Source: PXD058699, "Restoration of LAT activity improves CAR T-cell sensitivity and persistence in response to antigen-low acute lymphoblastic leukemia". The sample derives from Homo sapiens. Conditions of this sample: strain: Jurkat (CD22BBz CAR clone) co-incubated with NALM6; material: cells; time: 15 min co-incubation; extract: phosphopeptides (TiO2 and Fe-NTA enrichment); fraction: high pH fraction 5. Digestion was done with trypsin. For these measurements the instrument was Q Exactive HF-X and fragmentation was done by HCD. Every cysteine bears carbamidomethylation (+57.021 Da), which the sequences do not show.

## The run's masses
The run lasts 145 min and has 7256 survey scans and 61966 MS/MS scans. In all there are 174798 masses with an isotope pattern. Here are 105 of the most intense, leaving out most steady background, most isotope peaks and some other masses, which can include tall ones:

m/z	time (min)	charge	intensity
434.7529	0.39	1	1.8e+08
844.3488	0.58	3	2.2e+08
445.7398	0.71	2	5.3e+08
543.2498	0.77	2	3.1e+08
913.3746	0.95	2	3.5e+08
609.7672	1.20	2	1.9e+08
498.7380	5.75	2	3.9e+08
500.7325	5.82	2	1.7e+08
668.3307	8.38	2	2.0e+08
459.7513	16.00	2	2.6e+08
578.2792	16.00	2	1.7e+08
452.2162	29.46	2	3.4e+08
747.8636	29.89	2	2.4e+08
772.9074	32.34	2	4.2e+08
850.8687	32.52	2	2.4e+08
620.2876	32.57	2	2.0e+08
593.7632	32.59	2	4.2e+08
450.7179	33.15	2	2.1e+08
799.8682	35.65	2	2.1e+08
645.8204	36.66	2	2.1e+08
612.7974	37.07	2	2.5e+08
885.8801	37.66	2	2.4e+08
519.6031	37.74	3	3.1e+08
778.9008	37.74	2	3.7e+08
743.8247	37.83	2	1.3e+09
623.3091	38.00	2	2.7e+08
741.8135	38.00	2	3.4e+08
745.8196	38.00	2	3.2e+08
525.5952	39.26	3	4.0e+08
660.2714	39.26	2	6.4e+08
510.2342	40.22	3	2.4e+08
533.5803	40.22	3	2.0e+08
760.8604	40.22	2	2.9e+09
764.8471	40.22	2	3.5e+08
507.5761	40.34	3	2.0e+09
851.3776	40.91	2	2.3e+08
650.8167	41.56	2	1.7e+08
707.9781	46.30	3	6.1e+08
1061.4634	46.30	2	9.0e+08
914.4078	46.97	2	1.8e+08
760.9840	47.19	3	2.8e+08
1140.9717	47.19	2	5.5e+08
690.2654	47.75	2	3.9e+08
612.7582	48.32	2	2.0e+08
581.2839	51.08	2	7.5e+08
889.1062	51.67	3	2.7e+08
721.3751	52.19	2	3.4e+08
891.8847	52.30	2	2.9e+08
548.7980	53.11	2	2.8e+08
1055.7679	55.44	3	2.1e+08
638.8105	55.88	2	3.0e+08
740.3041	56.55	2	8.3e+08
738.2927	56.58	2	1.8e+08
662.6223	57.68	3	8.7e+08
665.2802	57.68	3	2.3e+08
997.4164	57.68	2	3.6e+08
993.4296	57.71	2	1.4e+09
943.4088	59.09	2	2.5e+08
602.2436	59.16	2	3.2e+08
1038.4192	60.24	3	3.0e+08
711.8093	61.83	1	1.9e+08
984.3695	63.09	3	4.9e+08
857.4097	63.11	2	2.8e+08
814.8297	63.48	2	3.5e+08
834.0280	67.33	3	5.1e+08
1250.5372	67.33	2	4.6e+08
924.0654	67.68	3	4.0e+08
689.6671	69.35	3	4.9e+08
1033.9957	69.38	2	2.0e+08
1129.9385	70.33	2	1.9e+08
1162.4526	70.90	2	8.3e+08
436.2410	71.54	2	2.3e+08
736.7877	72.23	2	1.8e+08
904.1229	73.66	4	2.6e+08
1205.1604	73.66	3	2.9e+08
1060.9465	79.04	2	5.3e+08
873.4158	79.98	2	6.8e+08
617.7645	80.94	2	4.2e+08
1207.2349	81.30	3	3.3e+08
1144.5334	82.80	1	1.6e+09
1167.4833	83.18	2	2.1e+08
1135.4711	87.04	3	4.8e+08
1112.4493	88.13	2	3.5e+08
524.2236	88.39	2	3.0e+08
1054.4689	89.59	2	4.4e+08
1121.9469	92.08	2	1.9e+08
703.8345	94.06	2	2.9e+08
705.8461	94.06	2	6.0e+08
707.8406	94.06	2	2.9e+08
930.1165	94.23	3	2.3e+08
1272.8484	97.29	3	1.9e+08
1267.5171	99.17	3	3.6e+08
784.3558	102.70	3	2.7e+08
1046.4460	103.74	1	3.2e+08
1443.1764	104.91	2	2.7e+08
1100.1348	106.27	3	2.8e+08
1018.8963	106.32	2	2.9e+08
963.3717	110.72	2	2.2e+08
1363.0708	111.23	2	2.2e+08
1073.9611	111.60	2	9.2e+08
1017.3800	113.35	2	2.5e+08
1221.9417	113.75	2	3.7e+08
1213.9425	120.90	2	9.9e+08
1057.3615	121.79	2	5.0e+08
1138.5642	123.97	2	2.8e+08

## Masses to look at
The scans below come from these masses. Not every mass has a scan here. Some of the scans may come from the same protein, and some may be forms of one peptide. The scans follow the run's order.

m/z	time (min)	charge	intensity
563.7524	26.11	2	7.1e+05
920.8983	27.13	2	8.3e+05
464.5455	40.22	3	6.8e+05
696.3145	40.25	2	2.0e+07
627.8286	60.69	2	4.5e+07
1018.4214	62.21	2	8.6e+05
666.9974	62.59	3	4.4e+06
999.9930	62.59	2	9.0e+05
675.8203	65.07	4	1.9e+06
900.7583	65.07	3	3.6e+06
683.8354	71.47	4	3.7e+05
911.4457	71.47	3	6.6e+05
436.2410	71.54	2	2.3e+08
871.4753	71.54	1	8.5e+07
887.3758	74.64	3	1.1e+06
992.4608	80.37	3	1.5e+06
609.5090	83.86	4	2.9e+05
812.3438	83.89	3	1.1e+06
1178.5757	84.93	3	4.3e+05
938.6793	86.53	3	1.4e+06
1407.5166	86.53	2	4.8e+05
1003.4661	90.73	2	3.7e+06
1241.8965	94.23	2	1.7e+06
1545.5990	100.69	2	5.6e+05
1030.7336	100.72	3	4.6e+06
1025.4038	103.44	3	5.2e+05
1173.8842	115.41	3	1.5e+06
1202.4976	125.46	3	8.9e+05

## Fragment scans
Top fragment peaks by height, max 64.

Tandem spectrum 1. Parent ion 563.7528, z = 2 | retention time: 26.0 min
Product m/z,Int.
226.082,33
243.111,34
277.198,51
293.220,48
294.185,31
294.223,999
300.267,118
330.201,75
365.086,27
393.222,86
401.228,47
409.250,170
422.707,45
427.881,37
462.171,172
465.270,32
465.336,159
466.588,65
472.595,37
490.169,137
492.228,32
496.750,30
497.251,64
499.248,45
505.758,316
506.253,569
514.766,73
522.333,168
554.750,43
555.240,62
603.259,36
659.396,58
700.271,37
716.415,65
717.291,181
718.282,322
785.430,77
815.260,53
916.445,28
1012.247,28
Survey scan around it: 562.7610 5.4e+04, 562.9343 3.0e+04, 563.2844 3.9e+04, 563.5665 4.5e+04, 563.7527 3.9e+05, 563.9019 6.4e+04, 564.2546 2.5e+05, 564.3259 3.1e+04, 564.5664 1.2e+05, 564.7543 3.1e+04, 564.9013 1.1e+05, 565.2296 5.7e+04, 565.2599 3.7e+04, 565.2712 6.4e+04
Assignments:
y2 +LR[Label:13C(6)]	294.223
y3 +D	409.250
y4 +L	522.333
y5 +H	659.396
y5 2+	330.201
y6 +G	716.415
y2-NH3	277.198
y7-H3PO4	785.430
y7-H3PO4 2+	393.222
b2-H2O	226.082
precursor-H3PO4 2+	514.766
precursor-H2O 2+	554.750
precursor-NH3 2+	555.240
Proposed sequence: QDS[Phospho]GHLDLR[Label:13C(6)], probability 99%

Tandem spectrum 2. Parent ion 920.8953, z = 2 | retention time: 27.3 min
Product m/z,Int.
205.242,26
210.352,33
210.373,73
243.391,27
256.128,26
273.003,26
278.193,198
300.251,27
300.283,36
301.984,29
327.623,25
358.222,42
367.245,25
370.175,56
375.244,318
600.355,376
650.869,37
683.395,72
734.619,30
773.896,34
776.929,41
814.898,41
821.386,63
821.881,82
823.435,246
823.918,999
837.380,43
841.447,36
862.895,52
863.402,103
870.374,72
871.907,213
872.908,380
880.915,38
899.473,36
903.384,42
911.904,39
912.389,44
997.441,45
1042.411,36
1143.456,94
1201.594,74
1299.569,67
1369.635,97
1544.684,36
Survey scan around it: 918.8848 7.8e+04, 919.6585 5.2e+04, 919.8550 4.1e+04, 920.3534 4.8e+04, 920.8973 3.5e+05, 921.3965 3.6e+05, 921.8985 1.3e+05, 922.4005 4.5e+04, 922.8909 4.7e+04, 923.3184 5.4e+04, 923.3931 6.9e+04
Assignments:
y2 +PR[Label:13C(6)]	278.193
y3 +P	375.244
y5 +PQ	600.355
y8 +SET[Phospho]	997.441
y12	1299.569
y17 2+	870.374
b3 +TPG	256.128
b4 +N	370.175
y3-NH3	358.222
y6-H3PO4	683.395
y8-H3PO4	899.473
y12-H3PO4	1201.594
y16-H3PO4	1544.684
y17-H3PO4 2+	821.386
b12-H2O	1042.411
b13-H3PO4	1143.456
precursor-H3PO4 2+	871.907
precursor-H2O 2+	911.904
precursor-NH3 2+	912.389
y17-H3PO4 2+ iso1	821.881
Proposed sequence: TPGNGDGGSTSET[Phospho]PQPPR[Label:13C(6)], probability 85% / TPGNGDGGSTS[Phospho]ETPQPPR[Label:13C(6)], probability 10%

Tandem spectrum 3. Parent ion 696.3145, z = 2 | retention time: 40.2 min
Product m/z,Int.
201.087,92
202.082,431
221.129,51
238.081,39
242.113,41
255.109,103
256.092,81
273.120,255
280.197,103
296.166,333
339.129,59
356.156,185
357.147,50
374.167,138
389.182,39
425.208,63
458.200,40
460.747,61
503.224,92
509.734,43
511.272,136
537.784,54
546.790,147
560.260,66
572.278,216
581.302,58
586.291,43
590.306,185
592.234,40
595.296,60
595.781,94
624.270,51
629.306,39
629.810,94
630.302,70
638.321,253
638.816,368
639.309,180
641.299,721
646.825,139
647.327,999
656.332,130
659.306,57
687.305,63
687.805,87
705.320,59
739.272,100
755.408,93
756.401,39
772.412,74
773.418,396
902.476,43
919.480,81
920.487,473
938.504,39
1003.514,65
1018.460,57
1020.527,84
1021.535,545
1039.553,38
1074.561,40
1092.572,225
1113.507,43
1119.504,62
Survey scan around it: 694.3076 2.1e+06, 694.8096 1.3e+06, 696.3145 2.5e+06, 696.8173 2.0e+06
Assignments:
y2 +DR[Label:13C(6)]	296.166
y3 +E	425.208
y4 +F	572.278
y5 +S[Phospho]	739.272
y7 +FK[Label:2H(4)]	1018.460
y7 2+	509.734
y8 +T	1119.504
y8 2+	560.260
y9 2+ +A	595.781
b2 +NS	202.082
b3 +A	273.120
b4 +T	374.167
y5-H3PO4	641.299
y6-H3PO4	773.418
y7-H3PO4	920.487
y7-H3PO4 2+	460.747
y8-H3PO4	1021.535
y8-H3PO4 2+	511.272
y9-H3PO4	1092.572
y9-H3PO4 2+	546.790
y10-H3PO4 2+	590.306
b3-H2O	255.109
b3-NH3	256.092
b4-H2O	356.156
b5-H2O	503.224
b10-H3PO4	1113.507
precursor-H3PO4 2+	647.327
precursor-H2O 2+	687.305
precursor-NH3 2+	687.805
internal-FK[Label:2H(4)]	280.197
Proposed sequence: NSATFK[Label:2H(4)]S[Phospho]FEDR[Label:13C(6)], probability 99%

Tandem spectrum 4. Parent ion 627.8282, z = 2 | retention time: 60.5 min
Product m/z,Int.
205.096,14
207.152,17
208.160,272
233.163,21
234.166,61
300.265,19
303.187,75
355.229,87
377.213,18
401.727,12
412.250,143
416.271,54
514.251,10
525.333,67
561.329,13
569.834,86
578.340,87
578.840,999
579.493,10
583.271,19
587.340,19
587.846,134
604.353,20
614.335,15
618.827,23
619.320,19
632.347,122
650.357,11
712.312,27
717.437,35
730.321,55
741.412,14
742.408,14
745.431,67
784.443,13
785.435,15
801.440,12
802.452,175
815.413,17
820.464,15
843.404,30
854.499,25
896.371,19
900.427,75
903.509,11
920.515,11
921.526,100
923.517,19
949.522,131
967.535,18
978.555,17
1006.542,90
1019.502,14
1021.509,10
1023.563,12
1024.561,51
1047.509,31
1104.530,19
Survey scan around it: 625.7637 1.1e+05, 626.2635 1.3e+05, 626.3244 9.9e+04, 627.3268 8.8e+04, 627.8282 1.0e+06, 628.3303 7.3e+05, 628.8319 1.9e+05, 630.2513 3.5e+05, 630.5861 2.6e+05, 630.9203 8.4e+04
Assignments: none made
Proposed sequence: not identified

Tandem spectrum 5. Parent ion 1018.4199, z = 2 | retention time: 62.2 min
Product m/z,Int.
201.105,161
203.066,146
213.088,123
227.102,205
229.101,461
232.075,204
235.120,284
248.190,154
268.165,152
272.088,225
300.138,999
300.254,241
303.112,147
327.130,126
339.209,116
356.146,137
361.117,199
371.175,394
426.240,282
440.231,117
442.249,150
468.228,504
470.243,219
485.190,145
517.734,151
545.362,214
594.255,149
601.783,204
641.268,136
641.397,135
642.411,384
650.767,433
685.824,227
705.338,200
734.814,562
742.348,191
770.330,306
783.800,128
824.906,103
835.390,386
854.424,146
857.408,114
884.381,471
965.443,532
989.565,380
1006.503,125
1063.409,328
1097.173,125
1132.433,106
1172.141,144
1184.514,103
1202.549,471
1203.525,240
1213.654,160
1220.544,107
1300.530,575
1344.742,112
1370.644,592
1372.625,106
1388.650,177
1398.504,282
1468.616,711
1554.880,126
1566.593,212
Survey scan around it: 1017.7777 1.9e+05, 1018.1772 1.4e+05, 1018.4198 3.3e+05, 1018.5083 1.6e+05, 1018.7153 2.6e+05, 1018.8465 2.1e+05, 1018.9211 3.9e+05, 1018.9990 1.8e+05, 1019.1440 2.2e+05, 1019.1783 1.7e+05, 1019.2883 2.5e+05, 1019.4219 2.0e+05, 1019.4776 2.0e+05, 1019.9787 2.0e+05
Assignments:
y3 +SAR[Label:13C(6)]	339.209
y4 +S	426.240
y7 +SND	742.348
y10 +PGS[Phospho]	1063.409
y13 +PAS[Phospho]	1398.504
y15 +PA	1566.593
y15 2+	783.800
b3 +AVP	268.165
b5 +MA	470.243
y10-H3PO4	965.443
y11-H3PO4	1132.433
y13-H3PO4	1300.530
y13-H3PO4 2+	650.767
y15-H3PO4	1468.616
y15-H3PO4 2+	734.814
y16-H3PO4 2+	770.330
y18-H3PO4 2+	884.381
a5	442.249
internal-PMA	300.138
internal-MAPA	371.175
internal-PMAPA	468.228
Proposed sequence: AVPMAPAPAS[Phospho]PGS[Phospho]SNDSSAR[Label:13C(6)], probability 85% / AVPMAPAPAS[Phospho]PGSS[Phospho]NDSSAR[Label:13C(6)], probability 10%

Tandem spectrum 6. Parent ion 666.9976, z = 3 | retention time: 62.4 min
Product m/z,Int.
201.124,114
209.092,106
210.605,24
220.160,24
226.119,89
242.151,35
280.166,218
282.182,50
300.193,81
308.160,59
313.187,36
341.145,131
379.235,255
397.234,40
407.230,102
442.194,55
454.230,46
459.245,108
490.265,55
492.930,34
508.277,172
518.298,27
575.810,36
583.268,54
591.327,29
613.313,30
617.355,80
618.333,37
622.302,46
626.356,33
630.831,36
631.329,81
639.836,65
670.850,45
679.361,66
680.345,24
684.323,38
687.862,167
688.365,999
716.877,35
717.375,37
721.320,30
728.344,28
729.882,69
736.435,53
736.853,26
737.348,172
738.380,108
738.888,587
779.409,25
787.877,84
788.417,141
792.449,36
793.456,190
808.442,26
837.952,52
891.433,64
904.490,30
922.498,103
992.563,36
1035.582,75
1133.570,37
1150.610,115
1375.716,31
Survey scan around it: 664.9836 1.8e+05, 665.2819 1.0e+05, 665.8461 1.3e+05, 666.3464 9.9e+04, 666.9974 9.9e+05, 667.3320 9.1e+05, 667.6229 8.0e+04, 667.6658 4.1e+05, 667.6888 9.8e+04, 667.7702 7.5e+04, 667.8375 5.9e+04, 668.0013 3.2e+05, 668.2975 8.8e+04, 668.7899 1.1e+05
Assignments:
y5	680.345
y6 +G	737.348
y8 +GP	891.433
y10 +LE	1133.570
y14 2+	787.877
y2-H3PO4	220.160
y7-H3PO4	736.435
y8-H3PO4	793.456
y8-H3PO4 2+	397.234
y9-H3PO4	922.498
y10-H3PO4	1035.582
y10-H3PO4 2+	518.298
y11-H3PO4	1150.610
y11-H3PO4 2+	575.810
y12-H3PO4 2+	639.836
y13-H3PO4	1375.716
y13-H3PO4 2+	688.365
y13-H2O 2+	728.344
y14-H3PO4 2+	738.888
y15-H3PO4 2+	788.417
y16-H3PO4 2+	837.952
b2-H2O	209.092
b3-H2O	308.160
b4-H2O	407.230
b5-H2O	508.277
internal-VT	201.124
internal-PQ	226.119
internal-VVT-H2O	282.182
internal-VVT	300.193
internal-PQD	341.145
internal-TPQD	442.194
internal-PQDL	454.230
Proposed sequence: EPVVTPQDLEGPGR[Label:13C(6)]AES[Phospho]K[Label:2H(4)], probability 99%

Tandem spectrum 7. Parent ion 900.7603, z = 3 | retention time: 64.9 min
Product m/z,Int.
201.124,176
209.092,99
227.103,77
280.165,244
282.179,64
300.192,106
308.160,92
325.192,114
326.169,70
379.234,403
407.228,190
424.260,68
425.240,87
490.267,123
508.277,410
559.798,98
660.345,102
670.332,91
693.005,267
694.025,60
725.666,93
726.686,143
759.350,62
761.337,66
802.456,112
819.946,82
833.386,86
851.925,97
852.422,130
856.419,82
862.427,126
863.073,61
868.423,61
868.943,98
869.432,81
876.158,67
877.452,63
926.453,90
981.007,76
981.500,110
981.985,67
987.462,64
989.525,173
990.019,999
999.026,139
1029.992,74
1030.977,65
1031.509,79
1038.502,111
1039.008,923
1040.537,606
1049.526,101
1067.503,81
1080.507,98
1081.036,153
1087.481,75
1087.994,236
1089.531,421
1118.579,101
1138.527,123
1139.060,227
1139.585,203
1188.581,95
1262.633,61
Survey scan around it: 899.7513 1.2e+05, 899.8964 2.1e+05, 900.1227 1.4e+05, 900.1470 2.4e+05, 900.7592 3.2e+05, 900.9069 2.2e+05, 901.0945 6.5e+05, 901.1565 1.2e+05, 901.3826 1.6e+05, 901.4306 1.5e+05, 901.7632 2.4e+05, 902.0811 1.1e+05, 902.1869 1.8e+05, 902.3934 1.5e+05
Assignments:
y3 +GSR[Label:13C(6)]	325.192
y4 +V	424.260
y7 +K[Label:2H(4)]ES[Phospho]	852.422
y19 2+	1087.994
y20 2+ +T	1138.527
b2 +EP	227.103
b3 +V	326.169
b4 +V	425.240
b12	1262.633
y13-H2O 2+	759.350
y16-H3PO4 2+	868.943
y17-H3PO4 2+	926.453
y19-H3PO4 2+	1039.008
y20-H3PO4 2+	1089.531
y21-H3PO4 2+	1139.060
b2-H2O	209.092
b3-H2O	308.160
b4-H2O	407.228
b5-H2O	508.277
b18-H2O 2+	981.985
internal-VVT-H2O	282.179
internal-VVT	300.192
Proposed sequence: EPVVTPQDLEGPGR[Label:13C(6)]AES[Phospho]K[Label:2H(4)]ES[Phospho]VGSR[Label:13C(6)], probability 90%

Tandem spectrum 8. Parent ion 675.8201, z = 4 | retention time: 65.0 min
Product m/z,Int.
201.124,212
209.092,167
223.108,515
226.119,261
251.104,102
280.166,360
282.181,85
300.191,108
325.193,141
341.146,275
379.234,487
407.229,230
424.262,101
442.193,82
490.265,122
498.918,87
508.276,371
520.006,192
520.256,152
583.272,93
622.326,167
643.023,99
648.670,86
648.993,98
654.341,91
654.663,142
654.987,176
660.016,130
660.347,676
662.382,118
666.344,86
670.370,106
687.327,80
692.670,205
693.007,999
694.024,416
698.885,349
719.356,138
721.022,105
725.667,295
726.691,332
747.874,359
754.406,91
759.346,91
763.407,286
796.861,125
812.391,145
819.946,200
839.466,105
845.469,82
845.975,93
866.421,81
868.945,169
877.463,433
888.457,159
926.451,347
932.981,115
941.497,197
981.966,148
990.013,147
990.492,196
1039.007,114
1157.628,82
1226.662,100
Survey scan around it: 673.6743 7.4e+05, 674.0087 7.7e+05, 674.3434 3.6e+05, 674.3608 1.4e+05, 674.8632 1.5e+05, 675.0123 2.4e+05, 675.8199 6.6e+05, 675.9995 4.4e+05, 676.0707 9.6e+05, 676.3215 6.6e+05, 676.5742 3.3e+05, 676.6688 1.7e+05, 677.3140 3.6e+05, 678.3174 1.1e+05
Assignments:
y3 +GSR[Label:13C(6)]	325.193
y4 +V	424.262
y14 2+	796.861
y19 3+	725.667
y20 3+ +T	759.346
b8	866.421
y6-H3PO4	622.326
y13-H3PO4 2+	719.356
y14-H3PO4 2+	747.874
y15-H3PO4 2+	812.391
y16-H3PO4 2+	868.945
y17-H3PO4 2+	926.451
y18-H3PO4 2+	990.492
y19-H3PO4 2+	1039.007
b2-H2O	209.092
b4-H2O	407.229
b5-H2O	508.276
internal-VVT-H2O	282.181
internal-VVT	300.191
internal-PQD	341.146
internal-TPQD	442.193
internal-PQDLE	583.272
Proposed sequence: EPVVTPQDLEGPGR[Label:13C(6)]AES[Phospho]K[Label:2H(4)]ES[Phospho]VGSR[Label:13C(6)], probability 90%

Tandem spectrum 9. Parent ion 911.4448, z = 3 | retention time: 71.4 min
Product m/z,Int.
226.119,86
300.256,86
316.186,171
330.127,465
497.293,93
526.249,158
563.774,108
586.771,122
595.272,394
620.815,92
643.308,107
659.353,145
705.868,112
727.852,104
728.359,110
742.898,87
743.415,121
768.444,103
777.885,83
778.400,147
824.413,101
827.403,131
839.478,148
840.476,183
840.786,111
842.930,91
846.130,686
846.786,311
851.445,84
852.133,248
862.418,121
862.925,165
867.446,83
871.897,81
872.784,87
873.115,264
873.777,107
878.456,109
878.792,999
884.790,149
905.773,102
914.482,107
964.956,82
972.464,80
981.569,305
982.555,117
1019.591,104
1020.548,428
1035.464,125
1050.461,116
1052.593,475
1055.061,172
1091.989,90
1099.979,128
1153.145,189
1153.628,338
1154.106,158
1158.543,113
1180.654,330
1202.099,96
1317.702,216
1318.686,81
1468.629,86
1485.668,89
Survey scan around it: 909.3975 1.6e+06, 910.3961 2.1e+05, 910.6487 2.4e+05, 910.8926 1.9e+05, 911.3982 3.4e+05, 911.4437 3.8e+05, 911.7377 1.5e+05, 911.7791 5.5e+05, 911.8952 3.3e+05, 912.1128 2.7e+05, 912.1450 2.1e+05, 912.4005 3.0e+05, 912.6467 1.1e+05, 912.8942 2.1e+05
Assignments:
y6	768.444
y7 +A	839.478
y9 +AA	981.569
y10 +A	1052.593
y11 +Q	1180.654
y12 +H	1317.702
y12 2+	659.353
y15 2+ +QQQ	851.445
y18 2+ +PQL	1020.548
y21 2+ +PVS[Phospho]	1202.099
b2 +R[Label:13C(6)]S[Phospho]	330.127
b4 +PV	526.249
b19 2+	1091.989
y15-NH3 2+	842.930
y19-H3PO4 2+	1055.061
b5-H3PO4	595.272
b12-H3PO4 2+	727.852
b14-H3PO4 2+	827.403
b15-H3PO4 2+	862.925
precursor-H3PO4 3+	878.792
precursor-NH3 3+	905.773
internal-PQ	226.119
b12-H3PO4 2+ iso1	728.359
Proposed sequence: R[Label:13C(6)]S[Phospho]PVS[Phospho]PQLQQQHQAAAAAFLQQR[Label:13C(6)], probability 99%

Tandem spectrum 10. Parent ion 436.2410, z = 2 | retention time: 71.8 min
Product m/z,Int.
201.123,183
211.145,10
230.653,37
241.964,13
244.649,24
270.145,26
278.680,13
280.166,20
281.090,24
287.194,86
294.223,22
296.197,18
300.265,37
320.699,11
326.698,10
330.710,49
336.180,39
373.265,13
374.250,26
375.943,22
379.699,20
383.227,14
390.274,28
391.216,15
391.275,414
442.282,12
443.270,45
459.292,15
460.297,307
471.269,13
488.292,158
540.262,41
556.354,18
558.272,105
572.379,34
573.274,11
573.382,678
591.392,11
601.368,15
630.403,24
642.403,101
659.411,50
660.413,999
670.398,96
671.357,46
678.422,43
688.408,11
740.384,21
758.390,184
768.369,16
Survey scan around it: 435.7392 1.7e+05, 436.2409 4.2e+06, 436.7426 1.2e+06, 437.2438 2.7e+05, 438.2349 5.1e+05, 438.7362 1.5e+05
Assignments:
y2 +LR[Label:13C(6)]	294.223
y3 +P	391.275
y4 +S[Phospho]	558.272
y5 +L	671.357
y5 2+	336.180
y6 +S	758.390
y6 2+	379.699
b2 +LS	201.123
y3-H2O	373.265
y3-NH3	374.250
y4-H3PO4	460.297
y4-H2O	540.262
y4-H3PO4 2+	230.653
y5-H3PO4	573.382
y5-H3PO4 2+	287.194
y6-H3PO4	660.413
y6-H2O	740.384
y6-H3PO4 2+	330.710
b3-H2O	296.197
b4-H3PO4	383.227
internal-PL	211.145
internal-LS[Phospho]	281.090
Proposed sequence: LSLS[Phospho]PLR[Label:13C(6)], probability 99%

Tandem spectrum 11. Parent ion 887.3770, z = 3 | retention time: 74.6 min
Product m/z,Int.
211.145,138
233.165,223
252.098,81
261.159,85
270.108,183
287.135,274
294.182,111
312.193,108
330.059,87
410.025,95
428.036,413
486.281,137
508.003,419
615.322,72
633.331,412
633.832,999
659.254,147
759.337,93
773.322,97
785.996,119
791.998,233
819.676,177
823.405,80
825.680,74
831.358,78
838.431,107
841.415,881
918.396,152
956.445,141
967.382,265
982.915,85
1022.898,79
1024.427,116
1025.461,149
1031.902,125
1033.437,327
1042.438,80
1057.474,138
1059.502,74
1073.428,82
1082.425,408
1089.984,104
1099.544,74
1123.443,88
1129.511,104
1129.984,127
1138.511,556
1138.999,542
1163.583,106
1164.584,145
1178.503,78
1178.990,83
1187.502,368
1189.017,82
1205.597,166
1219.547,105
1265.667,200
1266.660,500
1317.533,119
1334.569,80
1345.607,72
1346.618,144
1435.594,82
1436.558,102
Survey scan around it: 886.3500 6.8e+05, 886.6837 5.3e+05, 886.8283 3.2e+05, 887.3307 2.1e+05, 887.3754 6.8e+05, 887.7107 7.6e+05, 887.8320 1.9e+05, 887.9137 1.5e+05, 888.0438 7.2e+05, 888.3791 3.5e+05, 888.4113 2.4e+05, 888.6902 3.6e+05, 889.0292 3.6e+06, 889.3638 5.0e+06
Assignments:
y4	486.281
y5 +E	615.322
y7 +PE	841.415
y8 +D	956.445
y9 +S[Phospho]	1123.443
y11 +GH	1317.533
y13 2+ +LD	773.322
y17 2+	967.382
y18 2+ +E	1031.902
y19 2+ +T	1082.425
y21 2+ +PL	1187.502
y21 3+	791.998
y22 3+ +T	825.680
b3 +GQT	287.135
y7-H2O	823.405
y9-H3PO4	1025.461
y11-H3PO4	1219.547
y12-H3PO4	1334.569
y17-H3PO4 2+	918.396
y18-H3PO4 2+	982.915
y18-H2O 2+	1022.898
y19-H3PO4 2+	1033.437
y19-H2O 2+	1073.428
y20-H3PO4 2+	1089.984
y21-H3PO4 2+	1138.511
y21-H2O 2+	1178.503
y21-NH3 2+	1178.990
y22-H3PO4 2+	1189.017
b3-NH3	270.108
internal-PL	211.145
internal-TPL-H2O	294.182
internal-TPL	312.193
Proposed sequence: GQTPLTEGSEDLDGHS[Phospho]DPEESFAR[Label:13C(6)], probability 99%

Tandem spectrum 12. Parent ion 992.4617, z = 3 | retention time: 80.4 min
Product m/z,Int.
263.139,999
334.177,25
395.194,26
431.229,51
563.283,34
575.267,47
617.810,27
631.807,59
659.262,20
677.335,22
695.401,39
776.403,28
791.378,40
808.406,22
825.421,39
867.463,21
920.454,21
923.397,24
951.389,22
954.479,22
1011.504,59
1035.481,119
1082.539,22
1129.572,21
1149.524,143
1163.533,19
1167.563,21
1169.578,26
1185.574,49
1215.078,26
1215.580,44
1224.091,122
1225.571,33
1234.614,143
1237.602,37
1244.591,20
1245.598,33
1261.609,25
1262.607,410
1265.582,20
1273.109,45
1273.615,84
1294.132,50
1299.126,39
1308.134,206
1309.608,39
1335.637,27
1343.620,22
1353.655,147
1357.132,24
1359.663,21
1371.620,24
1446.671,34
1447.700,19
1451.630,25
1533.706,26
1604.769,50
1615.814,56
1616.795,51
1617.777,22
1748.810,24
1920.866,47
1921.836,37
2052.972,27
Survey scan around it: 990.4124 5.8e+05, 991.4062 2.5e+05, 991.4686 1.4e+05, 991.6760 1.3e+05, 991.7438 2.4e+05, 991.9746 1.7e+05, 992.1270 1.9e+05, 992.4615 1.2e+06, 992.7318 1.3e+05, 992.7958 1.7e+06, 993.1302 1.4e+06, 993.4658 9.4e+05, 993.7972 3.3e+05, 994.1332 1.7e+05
Assignments:
y2 +PF	263.139
y3 +A	334.177
y4 +P	431.229
y8	923.397
y13	1371.620
b7	776.403
b9 +GS	920.454
b10 +D	1035.481
b11 +N	1149.524
b11 2+	575.267
b12 +L	1262.607
b12 2+	631.807
b13 +P	1359.663
b15 +SS	1533.706
b16 +A	1604.769
b18 +GS	1748.810
b20 +GD	1920.866
b21 +K[Label:2H(4)]	2052.972
b24 2+ +PLS[Phospho]	1215.580
b27 2+ +DPA	1357.132
y8-H3PO4	825.421
y11-H3PO4	1129.572
y17-H3PO4	1615.814
y17-H3PO4 2+	808.406
b12-H2O	1244.591
b12-NH3	1245.598
b25-H3PO4 2+	1224.091
b27-H3PO4 2+	1308.134
a12	1234.614
Proposed sequence: VVGDR[Label:13C(6)]ENGSDNLPSSAGSGDK[Label:2H(4)]PLS[Phospho]DPAPF, probability 99%

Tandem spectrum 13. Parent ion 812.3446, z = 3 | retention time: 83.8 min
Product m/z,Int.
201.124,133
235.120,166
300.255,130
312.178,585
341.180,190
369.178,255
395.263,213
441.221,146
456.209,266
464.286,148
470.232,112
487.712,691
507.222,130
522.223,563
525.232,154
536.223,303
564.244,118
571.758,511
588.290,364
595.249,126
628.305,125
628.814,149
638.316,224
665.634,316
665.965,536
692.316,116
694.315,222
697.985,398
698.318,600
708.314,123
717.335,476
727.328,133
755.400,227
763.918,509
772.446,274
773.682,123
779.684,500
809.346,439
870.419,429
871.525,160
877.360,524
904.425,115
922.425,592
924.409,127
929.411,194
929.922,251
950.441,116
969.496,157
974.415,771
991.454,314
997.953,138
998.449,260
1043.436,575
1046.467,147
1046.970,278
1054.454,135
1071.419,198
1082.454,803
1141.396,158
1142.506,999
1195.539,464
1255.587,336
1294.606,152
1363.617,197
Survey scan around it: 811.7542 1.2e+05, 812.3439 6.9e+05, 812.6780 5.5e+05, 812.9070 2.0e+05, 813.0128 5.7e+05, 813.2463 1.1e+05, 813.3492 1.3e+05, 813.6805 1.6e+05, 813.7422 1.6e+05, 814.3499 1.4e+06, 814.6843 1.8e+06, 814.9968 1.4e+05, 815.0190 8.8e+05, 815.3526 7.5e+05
Assignments:
y2 +HR	312.178
y3 +E	441.221
y4 +F	588.290
y5 +E	717.335
y6 +C	877.360
y7 +P	974.415
y7 2+	487.712
b6	595.249
b7 +V	694.315
b8 +D	809.346
b9 +L	922.425
b10 +C	1082.454
b11 +L	1195.539
b12 +V	1294.606
y8-H3PO4	1043.436
y8-H3PO4 2+	522.223
y9-H3PO4	1142.506
y9-H3PO4 2+	571.758
y10-H3PO4	1255.587
y10-H3PO4 2+	628.305
y11-H3PO4 2+	708.314
y15-H3PO4 2+	929.411
y16-H3PO4 2+	997.953
y17-H3PO4 2+	1046.467
b9-H2O	904.425
b13-H3PO4	1363.617
precursor-H3PO4 3+	779.684
internal-PH	235.120
internal-PHDVD	564.244
y16-H3PO4 2+ iso1	998.449
y17-H3PO4 2+ iso1	1046.970
Proposed sequence: SASPHDVDLCLVS[Phospho]PCEFEHR, probability 99%

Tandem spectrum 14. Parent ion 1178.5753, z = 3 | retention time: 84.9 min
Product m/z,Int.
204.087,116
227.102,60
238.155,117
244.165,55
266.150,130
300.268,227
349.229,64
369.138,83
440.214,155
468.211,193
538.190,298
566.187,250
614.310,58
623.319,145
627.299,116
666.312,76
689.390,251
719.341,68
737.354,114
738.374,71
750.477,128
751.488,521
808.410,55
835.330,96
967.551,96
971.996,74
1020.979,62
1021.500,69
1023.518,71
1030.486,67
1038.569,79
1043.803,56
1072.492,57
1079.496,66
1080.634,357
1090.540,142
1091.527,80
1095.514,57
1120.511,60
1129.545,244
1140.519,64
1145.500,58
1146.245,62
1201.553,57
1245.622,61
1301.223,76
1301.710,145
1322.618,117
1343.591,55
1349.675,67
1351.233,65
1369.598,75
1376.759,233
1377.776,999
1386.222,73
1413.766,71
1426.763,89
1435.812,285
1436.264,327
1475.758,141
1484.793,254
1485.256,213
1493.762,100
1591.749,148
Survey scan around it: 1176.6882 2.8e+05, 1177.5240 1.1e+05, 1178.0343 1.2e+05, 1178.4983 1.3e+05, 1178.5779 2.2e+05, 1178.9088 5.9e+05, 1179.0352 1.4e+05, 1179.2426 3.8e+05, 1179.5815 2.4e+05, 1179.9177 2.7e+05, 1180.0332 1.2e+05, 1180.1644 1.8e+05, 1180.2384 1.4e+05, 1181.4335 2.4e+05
Assignments:
y6	751.488
y8 +TD	967.551
y12	1377.776
y12 2+	689.390
y28 2+	1436.264
y29 2+ +P	1484.793
b5	566.187
b8 +PTA	835.330
y26-H3PO4 2+	1301.223
y29-H3PO4 2+	1435.812
y29-H2O 2+	1475.758
b4-H3PO4	369.138
b5-H3PO4	468.211
b7-H3PO4	666.312
b8-H3PO4	737.354
b12-H3PO4	1079.496
internal-PELATD	627.299
Proposed sequence: SDS[Phospho]PVPTAPTSGGPK[Label:2H(4)]PS[Phospho]TASAVPELATDPELEK[Label:2H(4)]K[Label:2H(4)], probability 15% / SDS[Phospho]PVPTAPTSGGPK[Label:2H(4)]PSTAS[Phospho]AVPELATDPELEK[Label:2H(4)]K[Label:2H(4)], probability 15% / S[Phospho]DSPVPTAPTSGGPK[Label:2H(4)]PSTAS[Phospho]AVPELATDPELEK[Label:2H(4)]K[Label:2H(4)], probability 10% / S[Phospho]DSPVPTAPTSGGPK[Label:2H(4)]PS[Phospho]TASAVPELATDPELEK[Label:2H(4)]K[Label:2H(4)], probability 10%

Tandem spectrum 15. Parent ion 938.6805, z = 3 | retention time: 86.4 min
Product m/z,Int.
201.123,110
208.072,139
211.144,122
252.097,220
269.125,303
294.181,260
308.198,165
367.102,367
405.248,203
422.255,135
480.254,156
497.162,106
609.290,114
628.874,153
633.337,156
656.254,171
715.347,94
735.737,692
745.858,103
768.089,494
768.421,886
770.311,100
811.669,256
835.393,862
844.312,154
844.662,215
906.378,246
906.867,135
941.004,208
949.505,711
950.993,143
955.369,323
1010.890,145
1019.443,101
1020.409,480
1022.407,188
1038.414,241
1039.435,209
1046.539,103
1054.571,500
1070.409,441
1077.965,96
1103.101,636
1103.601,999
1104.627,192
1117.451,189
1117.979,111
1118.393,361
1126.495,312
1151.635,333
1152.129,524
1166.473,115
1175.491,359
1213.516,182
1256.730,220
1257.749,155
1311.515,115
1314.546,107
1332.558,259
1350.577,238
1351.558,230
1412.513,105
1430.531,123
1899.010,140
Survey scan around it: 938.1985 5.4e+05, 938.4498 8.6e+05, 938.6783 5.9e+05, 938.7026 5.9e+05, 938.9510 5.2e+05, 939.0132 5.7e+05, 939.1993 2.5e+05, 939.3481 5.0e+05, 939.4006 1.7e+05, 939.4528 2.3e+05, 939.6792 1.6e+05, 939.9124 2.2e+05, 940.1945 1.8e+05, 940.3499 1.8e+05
Assignments:
y4	480.254
y7 +PEE	835.393
y11	1311.515
y11 2+	656.254
y13 2+ +LD	770.311
b3 +GQT[Phospho]	367.102
y9-H3PO4	1019.443
y11-H3PO4	1213.516
y17-H3PO4 2+	955.369
y19-H3PO4 2+	1070.409
y21-H3PO4 2+	1175.491
b3-H3PO4	269.125
Proposed sequence: GQT[Phospho]PLTEGS[Phospho]EDLDGHS[Phospho]DPEESFAR, probability 85%

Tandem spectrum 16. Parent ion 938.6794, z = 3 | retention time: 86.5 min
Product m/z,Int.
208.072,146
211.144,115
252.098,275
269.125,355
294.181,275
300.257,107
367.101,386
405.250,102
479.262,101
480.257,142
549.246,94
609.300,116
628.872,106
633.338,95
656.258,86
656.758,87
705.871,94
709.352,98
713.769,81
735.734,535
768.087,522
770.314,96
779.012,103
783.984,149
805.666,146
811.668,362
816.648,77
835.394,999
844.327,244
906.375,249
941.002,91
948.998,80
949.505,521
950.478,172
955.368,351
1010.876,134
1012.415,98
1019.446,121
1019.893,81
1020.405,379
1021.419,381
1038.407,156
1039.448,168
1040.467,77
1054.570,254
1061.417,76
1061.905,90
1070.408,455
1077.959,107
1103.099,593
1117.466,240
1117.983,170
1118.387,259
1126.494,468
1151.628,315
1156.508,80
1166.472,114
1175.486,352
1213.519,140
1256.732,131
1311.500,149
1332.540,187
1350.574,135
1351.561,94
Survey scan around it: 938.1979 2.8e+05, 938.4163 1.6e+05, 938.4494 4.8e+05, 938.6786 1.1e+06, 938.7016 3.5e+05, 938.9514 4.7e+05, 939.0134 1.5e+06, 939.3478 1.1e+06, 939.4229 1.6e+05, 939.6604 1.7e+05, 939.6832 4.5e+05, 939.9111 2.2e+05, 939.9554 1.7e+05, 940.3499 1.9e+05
Same precursor as scan 15 and at about the same time. Recurring here: that scan's b3, y4, y7, y11, y11 2+ and y13 2+.
Assignments:
y4	480.257
y5 +E	609.300
y7 +PE	835.394
y11	1311.500
y11 2+	656.258
y12 2+ +D	713.769
y13 2+ +L	770.314
y21 3+	816.648
b3 +GQT[Phospho]	367.101
y9-H3PO4	1019.446
y10-H3PO4	1156.508
y11-H3PO4	1213.519
y17-H3PO4 2+	955.368
y18-H3PO4 2+	1019.893
y19-H3PO4 2+	1070.408
y21-H3PO4 2+	1175.486
b3-H3PO4	269.125
b5-H3PO4	479.262
b7-H3PO4	709.352
y11 2+ iso1	656.758
Proposed sequence: GQT[Phospho]PLTEGS[Phospho]EDLDGHS[Phospho]DPEESFAR, probability 80%

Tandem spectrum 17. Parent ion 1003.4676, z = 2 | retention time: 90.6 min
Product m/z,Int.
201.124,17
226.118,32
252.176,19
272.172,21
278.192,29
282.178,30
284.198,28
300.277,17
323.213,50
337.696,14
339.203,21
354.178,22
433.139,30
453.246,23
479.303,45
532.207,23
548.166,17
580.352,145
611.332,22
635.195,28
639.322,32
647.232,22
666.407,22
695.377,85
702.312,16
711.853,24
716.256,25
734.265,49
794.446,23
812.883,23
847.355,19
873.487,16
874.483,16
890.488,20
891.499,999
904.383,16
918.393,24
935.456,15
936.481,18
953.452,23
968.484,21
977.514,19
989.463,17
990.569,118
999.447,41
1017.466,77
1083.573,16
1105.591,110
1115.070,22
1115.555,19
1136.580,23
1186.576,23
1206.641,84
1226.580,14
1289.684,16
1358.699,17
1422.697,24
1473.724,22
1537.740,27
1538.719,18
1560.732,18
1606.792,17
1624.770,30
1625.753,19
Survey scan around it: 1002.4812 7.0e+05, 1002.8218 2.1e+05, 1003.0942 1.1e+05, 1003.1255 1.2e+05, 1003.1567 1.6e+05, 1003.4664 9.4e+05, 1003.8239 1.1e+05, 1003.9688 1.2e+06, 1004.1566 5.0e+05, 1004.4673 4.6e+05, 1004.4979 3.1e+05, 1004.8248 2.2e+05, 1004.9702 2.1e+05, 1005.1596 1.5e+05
Assignments:
y2 +AR[Label:13C(6)]	252.176
y3 +A	323.213
y5 +GV	479.303
y6 +T	580.352
y7 +D	695.377
y8 +V	794.446
y9 +P	891.499
y10 +V	990.569
y11 +D	1105.591
y12 +T	1206.641
b3 +GLL	284.198
y9-H2O	873.487
y13-CH4SO	1289.684
y14-H3PO4	1422.697
y14-H3PO4 2+	711.853
y15-H3PO4	1537.740
y16-H3PO4	1624.770
y16-H3PO4 2+	812.883
b7-H3PO4	702.312
b9-H3PO4	918.393
internal-LS	201.124
Proposed sequence: GLLSDS[Phospho]M[Oxidation]TDVPVDTGVAAR[Label:13C(6)], probability 95%

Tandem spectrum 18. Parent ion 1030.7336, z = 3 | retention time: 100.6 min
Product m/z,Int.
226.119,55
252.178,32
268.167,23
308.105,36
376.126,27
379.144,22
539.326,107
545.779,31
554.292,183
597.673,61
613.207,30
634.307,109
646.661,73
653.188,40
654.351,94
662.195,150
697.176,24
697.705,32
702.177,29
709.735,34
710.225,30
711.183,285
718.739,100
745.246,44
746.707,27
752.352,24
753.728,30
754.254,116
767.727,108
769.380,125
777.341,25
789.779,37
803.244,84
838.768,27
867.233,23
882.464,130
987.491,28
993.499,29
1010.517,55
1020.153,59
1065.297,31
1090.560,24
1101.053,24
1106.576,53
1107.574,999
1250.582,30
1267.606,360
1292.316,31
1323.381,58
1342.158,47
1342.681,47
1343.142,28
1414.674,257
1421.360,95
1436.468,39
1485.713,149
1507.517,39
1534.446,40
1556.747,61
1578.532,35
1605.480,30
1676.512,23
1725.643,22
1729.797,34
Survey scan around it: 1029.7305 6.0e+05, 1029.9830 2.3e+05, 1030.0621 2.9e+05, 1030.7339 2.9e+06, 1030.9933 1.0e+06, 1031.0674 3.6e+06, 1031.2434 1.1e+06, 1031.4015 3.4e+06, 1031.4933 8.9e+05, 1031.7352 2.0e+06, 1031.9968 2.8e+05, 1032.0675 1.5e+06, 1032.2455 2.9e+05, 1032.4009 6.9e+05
Assignments:
y2 +AR[Label:13C(6)]	252.178
y5 +STV	539.326
y6 +D	654.351
y7 +D	769.380
y8 +L	882.464
y9 +Q	1010.517
y10 +P	1107.574
y10 2+	554.292
y11 +C	1267.606
y11 2+	634.307
y12 +F	1414.674
y13 +A	1485.713
y14 +A	1556.747
b7	867.233
b10 +S[Phospho]EE	1292.316
b10 2+	646.661
b11 +E	1421.360
b11 2+	711.183
b12 +L	1534.446
b12 2+	767.727
b13 +A	1605.480
b13 2+	803.244
b14 +A	1676.512
b14 2+	838.768
y7-NH3	752.352
y9-NH3	993.499
y10-NH3 2+	545.779
y11-NH3	1250.582
b9-H3PO4	1065.297
b10-H3PO4 2+	597.673
b11-H3PO4	1323.381
b11-H3PO4 2+	662.195
b11-H2O 2+	702.177
b12-H3PO4	1436.468
b12-H3PO4 2+	718.739
b13-H3PO4	1507.517
b13-H3PO4 2+	754.254
b14-H3PO4	1578.532
b14-H3PO4 2+	789.779
internal-PQ	226.119
internal-FC	308.105
internal-AFC	379.144
Proposed sequence: AM[Oxidation]DNHS[Phospho]DS[Phospho]EEELAAFCPQLDDSTVAR[Label:13C(6)], probability 99%

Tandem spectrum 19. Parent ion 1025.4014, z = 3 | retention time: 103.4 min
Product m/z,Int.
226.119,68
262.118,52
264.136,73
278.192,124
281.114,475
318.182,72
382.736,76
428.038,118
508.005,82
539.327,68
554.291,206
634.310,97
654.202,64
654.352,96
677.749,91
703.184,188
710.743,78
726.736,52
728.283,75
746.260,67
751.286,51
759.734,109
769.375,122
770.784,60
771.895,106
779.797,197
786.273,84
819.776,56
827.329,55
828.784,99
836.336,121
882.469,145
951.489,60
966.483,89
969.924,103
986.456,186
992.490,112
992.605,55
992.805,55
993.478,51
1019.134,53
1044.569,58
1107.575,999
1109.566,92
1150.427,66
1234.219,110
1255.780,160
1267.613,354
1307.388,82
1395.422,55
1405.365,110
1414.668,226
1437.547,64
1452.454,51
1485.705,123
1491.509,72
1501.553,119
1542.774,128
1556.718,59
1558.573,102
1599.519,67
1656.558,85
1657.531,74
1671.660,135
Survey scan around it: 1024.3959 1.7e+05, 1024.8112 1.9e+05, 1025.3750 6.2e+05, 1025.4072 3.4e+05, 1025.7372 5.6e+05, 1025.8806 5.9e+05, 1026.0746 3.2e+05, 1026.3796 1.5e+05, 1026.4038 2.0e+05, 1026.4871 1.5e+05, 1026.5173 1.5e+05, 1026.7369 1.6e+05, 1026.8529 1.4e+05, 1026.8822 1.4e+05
Relative to scan 18, this peptide measures about 16.00 Da lighter. Shared peaks include scan 18's y8, y10, y10 2+, y11, y11 2+, y12, y13 and y14. Moved by the same mass, divided by the ion's charge: that scan's b11 to 1405.365, b11 2+ to 703.184, b12 2+ to 759.734.
Assignments:
y5	539.327
y6 +D	654.352
y7 +D	769.375
y8 +L	882.469
y10 +PQ	1107.575
y10 2+	554.291
y11 +C	1267.613
y11 2+	634.310
y12 +F	1414.668
y13 +A	1485.705
y14 +A	1556.718
b11	1405.365
b11 2+	703.184
b12 2+ +L	759.734
y9-NH3	993.478
b11-H3PO4	1307.388
b11-H3PO4 2+	654.202
b12-H3PO4 2+	710.743
b13-H3PO4	1491.509
b13-H3PO4 2+	746.260
internal-PQ	226.119
Proposed sequence: AMDNHS[Phospho]DS[Phospho]EEELAAFCPQLDDSTVAR[Label:13C(6)], probability 90%

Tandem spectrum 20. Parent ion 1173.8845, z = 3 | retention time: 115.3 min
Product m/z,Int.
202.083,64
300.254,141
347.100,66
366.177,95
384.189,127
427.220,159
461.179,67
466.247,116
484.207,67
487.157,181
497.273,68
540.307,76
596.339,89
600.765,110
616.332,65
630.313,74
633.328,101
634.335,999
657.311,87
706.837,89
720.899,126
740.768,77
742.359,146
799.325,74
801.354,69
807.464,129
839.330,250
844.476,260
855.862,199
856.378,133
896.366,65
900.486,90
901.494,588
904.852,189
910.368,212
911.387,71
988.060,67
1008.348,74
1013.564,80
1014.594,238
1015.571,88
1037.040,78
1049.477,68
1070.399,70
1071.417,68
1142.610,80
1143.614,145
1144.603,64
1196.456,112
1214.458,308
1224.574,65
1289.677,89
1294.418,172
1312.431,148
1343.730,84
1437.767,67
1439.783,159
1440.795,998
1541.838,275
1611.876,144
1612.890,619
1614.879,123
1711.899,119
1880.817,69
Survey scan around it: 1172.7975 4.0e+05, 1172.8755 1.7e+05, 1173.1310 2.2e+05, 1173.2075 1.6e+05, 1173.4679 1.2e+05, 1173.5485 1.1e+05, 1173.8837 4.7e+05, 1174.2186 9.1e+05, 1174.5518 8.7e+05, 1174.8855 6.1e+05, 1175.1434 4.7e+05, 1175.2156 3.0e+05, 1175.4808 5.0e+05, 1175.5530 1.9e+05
Assignments:
y4	466.247
y6 +PA	634.335
y8 +PI	844.476
y9 +G	901.494
y10 +L	1014.594
y11 +E	1143.614
y13 +SL	1343.730
y14 +P	1440.795
y14 2+	720.899
y15 +T	1541.838
y16 +A	1612.890
b3 +CGE	347.100
b10	1008.348
b13 +CGS	1312.431
y6-H2O	616.332
b5-H3PO4	487.157
b9-H3PO4	839.330
b10-H3PO4	910.368
b11-H3PO4	1070.399
b13-H3PO4	1214.458
b13-H2O	1294.418
b20-H3PO4	1880.817
internal-PASQ	384.189
internal-PSLE	427.220
internal-PAGEE	484.207
internal-PASQL	497.273
internal-PSLEL	540.307
internal-PASQLV	596.339
Proposed sequence: CGEAS[Phospho]PPSAACGSPASQLVATPSLELGPIPAGEEK[Label:2H(4)], probability 85% / CGEASPPS[Phospho]AACGSPASQLVATPSLELGPIPAGEEK[Label:2H(4)], probability 5%

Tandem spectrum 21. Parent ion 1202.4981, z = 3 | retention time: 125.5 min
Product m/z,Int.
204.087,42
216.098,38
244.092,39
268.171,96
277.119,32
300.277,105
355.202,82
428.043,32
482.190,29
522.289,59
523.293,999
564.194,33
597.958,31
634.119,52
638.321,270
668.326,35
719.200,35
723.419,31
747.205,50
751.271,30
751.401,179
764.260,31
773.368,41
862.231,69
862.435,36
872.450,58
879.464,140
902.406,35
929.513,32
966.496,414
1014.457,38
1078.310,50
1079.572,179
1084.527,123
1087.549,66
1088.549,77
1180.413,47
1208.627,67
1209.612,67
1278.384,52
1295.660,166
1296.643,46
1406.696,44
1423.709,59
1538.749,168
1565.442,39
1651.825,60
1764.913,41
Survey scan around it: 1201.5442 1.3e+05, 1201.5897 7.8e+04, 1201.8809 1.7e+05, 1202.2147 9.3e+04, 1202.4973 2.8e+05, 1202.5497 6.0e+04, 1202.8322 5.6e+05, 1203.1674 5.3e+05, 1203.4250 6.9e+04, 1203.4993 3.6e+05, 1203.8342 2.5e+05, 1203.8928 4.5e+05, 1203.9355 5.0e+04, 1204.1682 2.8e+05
Assignments:
y2 +SR[Label:13C(6)]	268.171
y3 +S	355.202
y5 +PA	523.293
y6 +D	638.321
y7 +L	751.401
y8 +Q	879.464
y9 +S	966.496
y10 +L	1079.572
y11 +E	1208.627
y12 +S	1295.660
y13 +Q	1423.709
y14 +D	1538.749
y15 +L	1651.825
y16 +L	1764.913
b5	634.119
b6 +L	747.205
b7 +D	862.231
b9 +TD	1078.310
b11 +AE	1278.384
b14 +GDD	1565.442
y8-NH3	862.435
y13-NH3	1406.696
b7-H3PO4	764.260
b11-H3PO4	1180.413
internal-QS	216.098
internal-DQ	244.092
internal-FE	277.119
Proposed sequence: S[Phospho]PS[Phospho]SDLDTDAEGDDFELLDQSELSQLDPASSR[Label:13C(6)], probability 45% / S[Phospho]PSS[Phospho]DLDTDAEGDDFELLDQSELSQLDPASSR[Label:13C(6)], probability 35% / SPS[Phospho]S[Phospho]DLDTDAEGDDFELLDQSELSQLDPASSR[Label:13C(6)], probability 15%

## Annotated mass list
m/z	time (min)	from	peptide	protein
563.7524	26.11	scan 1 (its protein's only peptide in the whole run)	QDS[Phospho]GHLDLR[Label:13C(6)]	METTL3 (rests on one peptide)
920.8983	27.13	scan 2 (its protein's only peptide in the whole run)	TPGNGDGGSTSET[Phospho]PQPPR[Label:13C(6)] (site uncertain)	MORF4L1 (rests on one peptide)
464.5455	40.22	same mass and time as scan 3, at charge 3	NSATFK[Label:2H(4)]S[Phospho]FEDR[Label:13C(6)]	TPD52L2
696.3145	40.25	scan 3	NSATFK[Label:2H(4)]S[Phospho]FEDR[Label:13C(6)]	TPD52L2
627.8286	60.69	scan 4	unlabelled	-
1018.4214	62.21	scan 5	AVPMAPAPAS[Phospho]PGS[Phospho]SNDSSAR[Label:13C(6)] (site uncertain)	MAP1S
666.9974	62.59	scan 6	EPVVTPQDLEGPGR[Label:13C(6)]AES[Phospho]K[Label:2H(4)]	MAP1S
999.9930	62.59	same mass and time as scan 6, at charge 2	EPVVTPQDLEGPGR[Label:13C(6)]AES[Phospho]K[Label:2H(4)]	MAP1S
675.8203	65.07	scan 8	EPVVTPQDLEGPGR[Label:13C(6)]AES[Phospho]K[Label:2H(4)]ES[Phospho]VGSR[Label:13C(6)]	MAP1S
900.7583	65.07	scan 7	EPVVTPQDLEGPGR[Label:13C(6)]AES[Phospho]K[Label:2H(4)]ES[Phospho]VGSR[Label:13C(6)]	MAP1S
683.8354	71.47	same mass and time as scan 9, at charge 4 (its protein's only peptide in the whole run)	R[Label:13C(6)]S[Phospho]PVS[Phospho]PQLQQQHQAAAAAFLQQR[Label:13C(6)]	CPEB2 (rests on one peptide)
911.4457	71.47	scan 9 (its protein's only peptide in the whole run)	R[Label:13C(6)]S[Phospho]PVS[Phospho]PQLQQQHQAAAAAFLQQR[Label:13C(6)]	CPEB2 (rests on one peptide)
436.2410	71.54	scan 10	LSLS[Phospho]PLR[Label:13C(6)]	MAP1S
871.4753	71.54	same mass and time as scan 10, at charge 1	LSLS[Phospho]PLR[Label:13C(6)]	MAP1S
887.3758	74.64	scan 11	GQTPLTEGSEDLDGHS[Phospho]DPEESFAR[Label:13C(6)]	RETREG3
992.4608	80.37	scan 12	VVGDR[Label:13C(6)]ENGSDNLPSSAGSGDK[Label:2H(4)]PLS[Phospho]DPAPF	TPD52L2
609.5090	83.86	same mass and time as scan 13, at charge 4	SASPHDVDLCLVS[Phospho]PCEFEHR	MAP1S
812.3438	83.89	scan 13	SASPHDVDLCLVS[Phospho]PCEFEHR	MAP1S
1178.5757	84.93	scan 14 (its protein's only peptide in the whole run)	SDS[Phospho]PVPTAPTSGGPK[Label:2H(4)]PS[Phospho]TASAVPELATDPELEK[Label:2H(4)]K[Label:2H(4)] (only a guess)	METTL3, if the peptide is right (rests on one peptide)
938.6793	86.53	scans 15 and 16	GQT[Phospho]PLTEGS[Phospho]EDLDGHS[Phospho]DPEESFAR	RETREG3
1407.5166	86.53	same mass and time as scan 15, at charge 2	GQT[Phospho]PLTEGS[Phospho]EDLDGHS[Phospho]DPEESFAR	RETREG3
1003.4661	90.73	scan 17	GLLSDS[Phospho]M[Oxidation]TDVPVDTGVAAR[Label:13C(6)]	TPD52L2
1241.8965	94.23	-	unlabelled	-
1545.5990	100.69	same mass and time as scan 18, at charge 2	AM[Oxidation]DNHS[Phospho]DS[Phospho]EEELAAFCPQLDDSTVAR[Label:13C(6)]	RETREG3
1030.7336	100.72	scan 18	AM[Oxidation]DNHS[Phospho]DS[Phospho]EEELAAFCPQLDDSTVAR[Label:13C(6)]	RETREG3
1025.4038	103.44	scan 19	AMDNHS[Phospho]DS[Phospho]EEELAAFCPQLDDSTVAR[Label:13C(6)]	RETREG3
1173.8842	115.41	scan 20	CGEAS[Phospho]PPSAACGSPASQLVATPSLELGPIPAGEEK[Label:2H(4)] (site uncertain)	MAP1S
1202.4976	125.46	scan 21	S[Phospho]PS[Phospho]SDLDTDAEGDDFELLDQSELSQLDPASSR[Label:13C(6)] (site uncertain)	RETREG3

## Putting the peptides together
- Scans 3, 12 and 17: 3 peptides of Tumor protein D54 (TPD52L2, O43399). These scans cover residues 16-34, 160-170 and 178-206 of its 206 residues.
- Scans 5, 6, 7, 8, 10, 13 and 20: 6 peptides of Microtubule-associated protein 1S (MAP1S, Q66K74). These scans cover residues 456-479, 588-622, 654-660, 729-748 and 750-769 of its 1059 residues.
- Scans 11, 15, 18, 19 and 21: 3 peptides of Reticulophagy regulator 3 (RETREG3, Q86VR2). These scans cover residues 253-278, 305-328 and 433-464 of its 466 residues. Scan 16 may belong here too.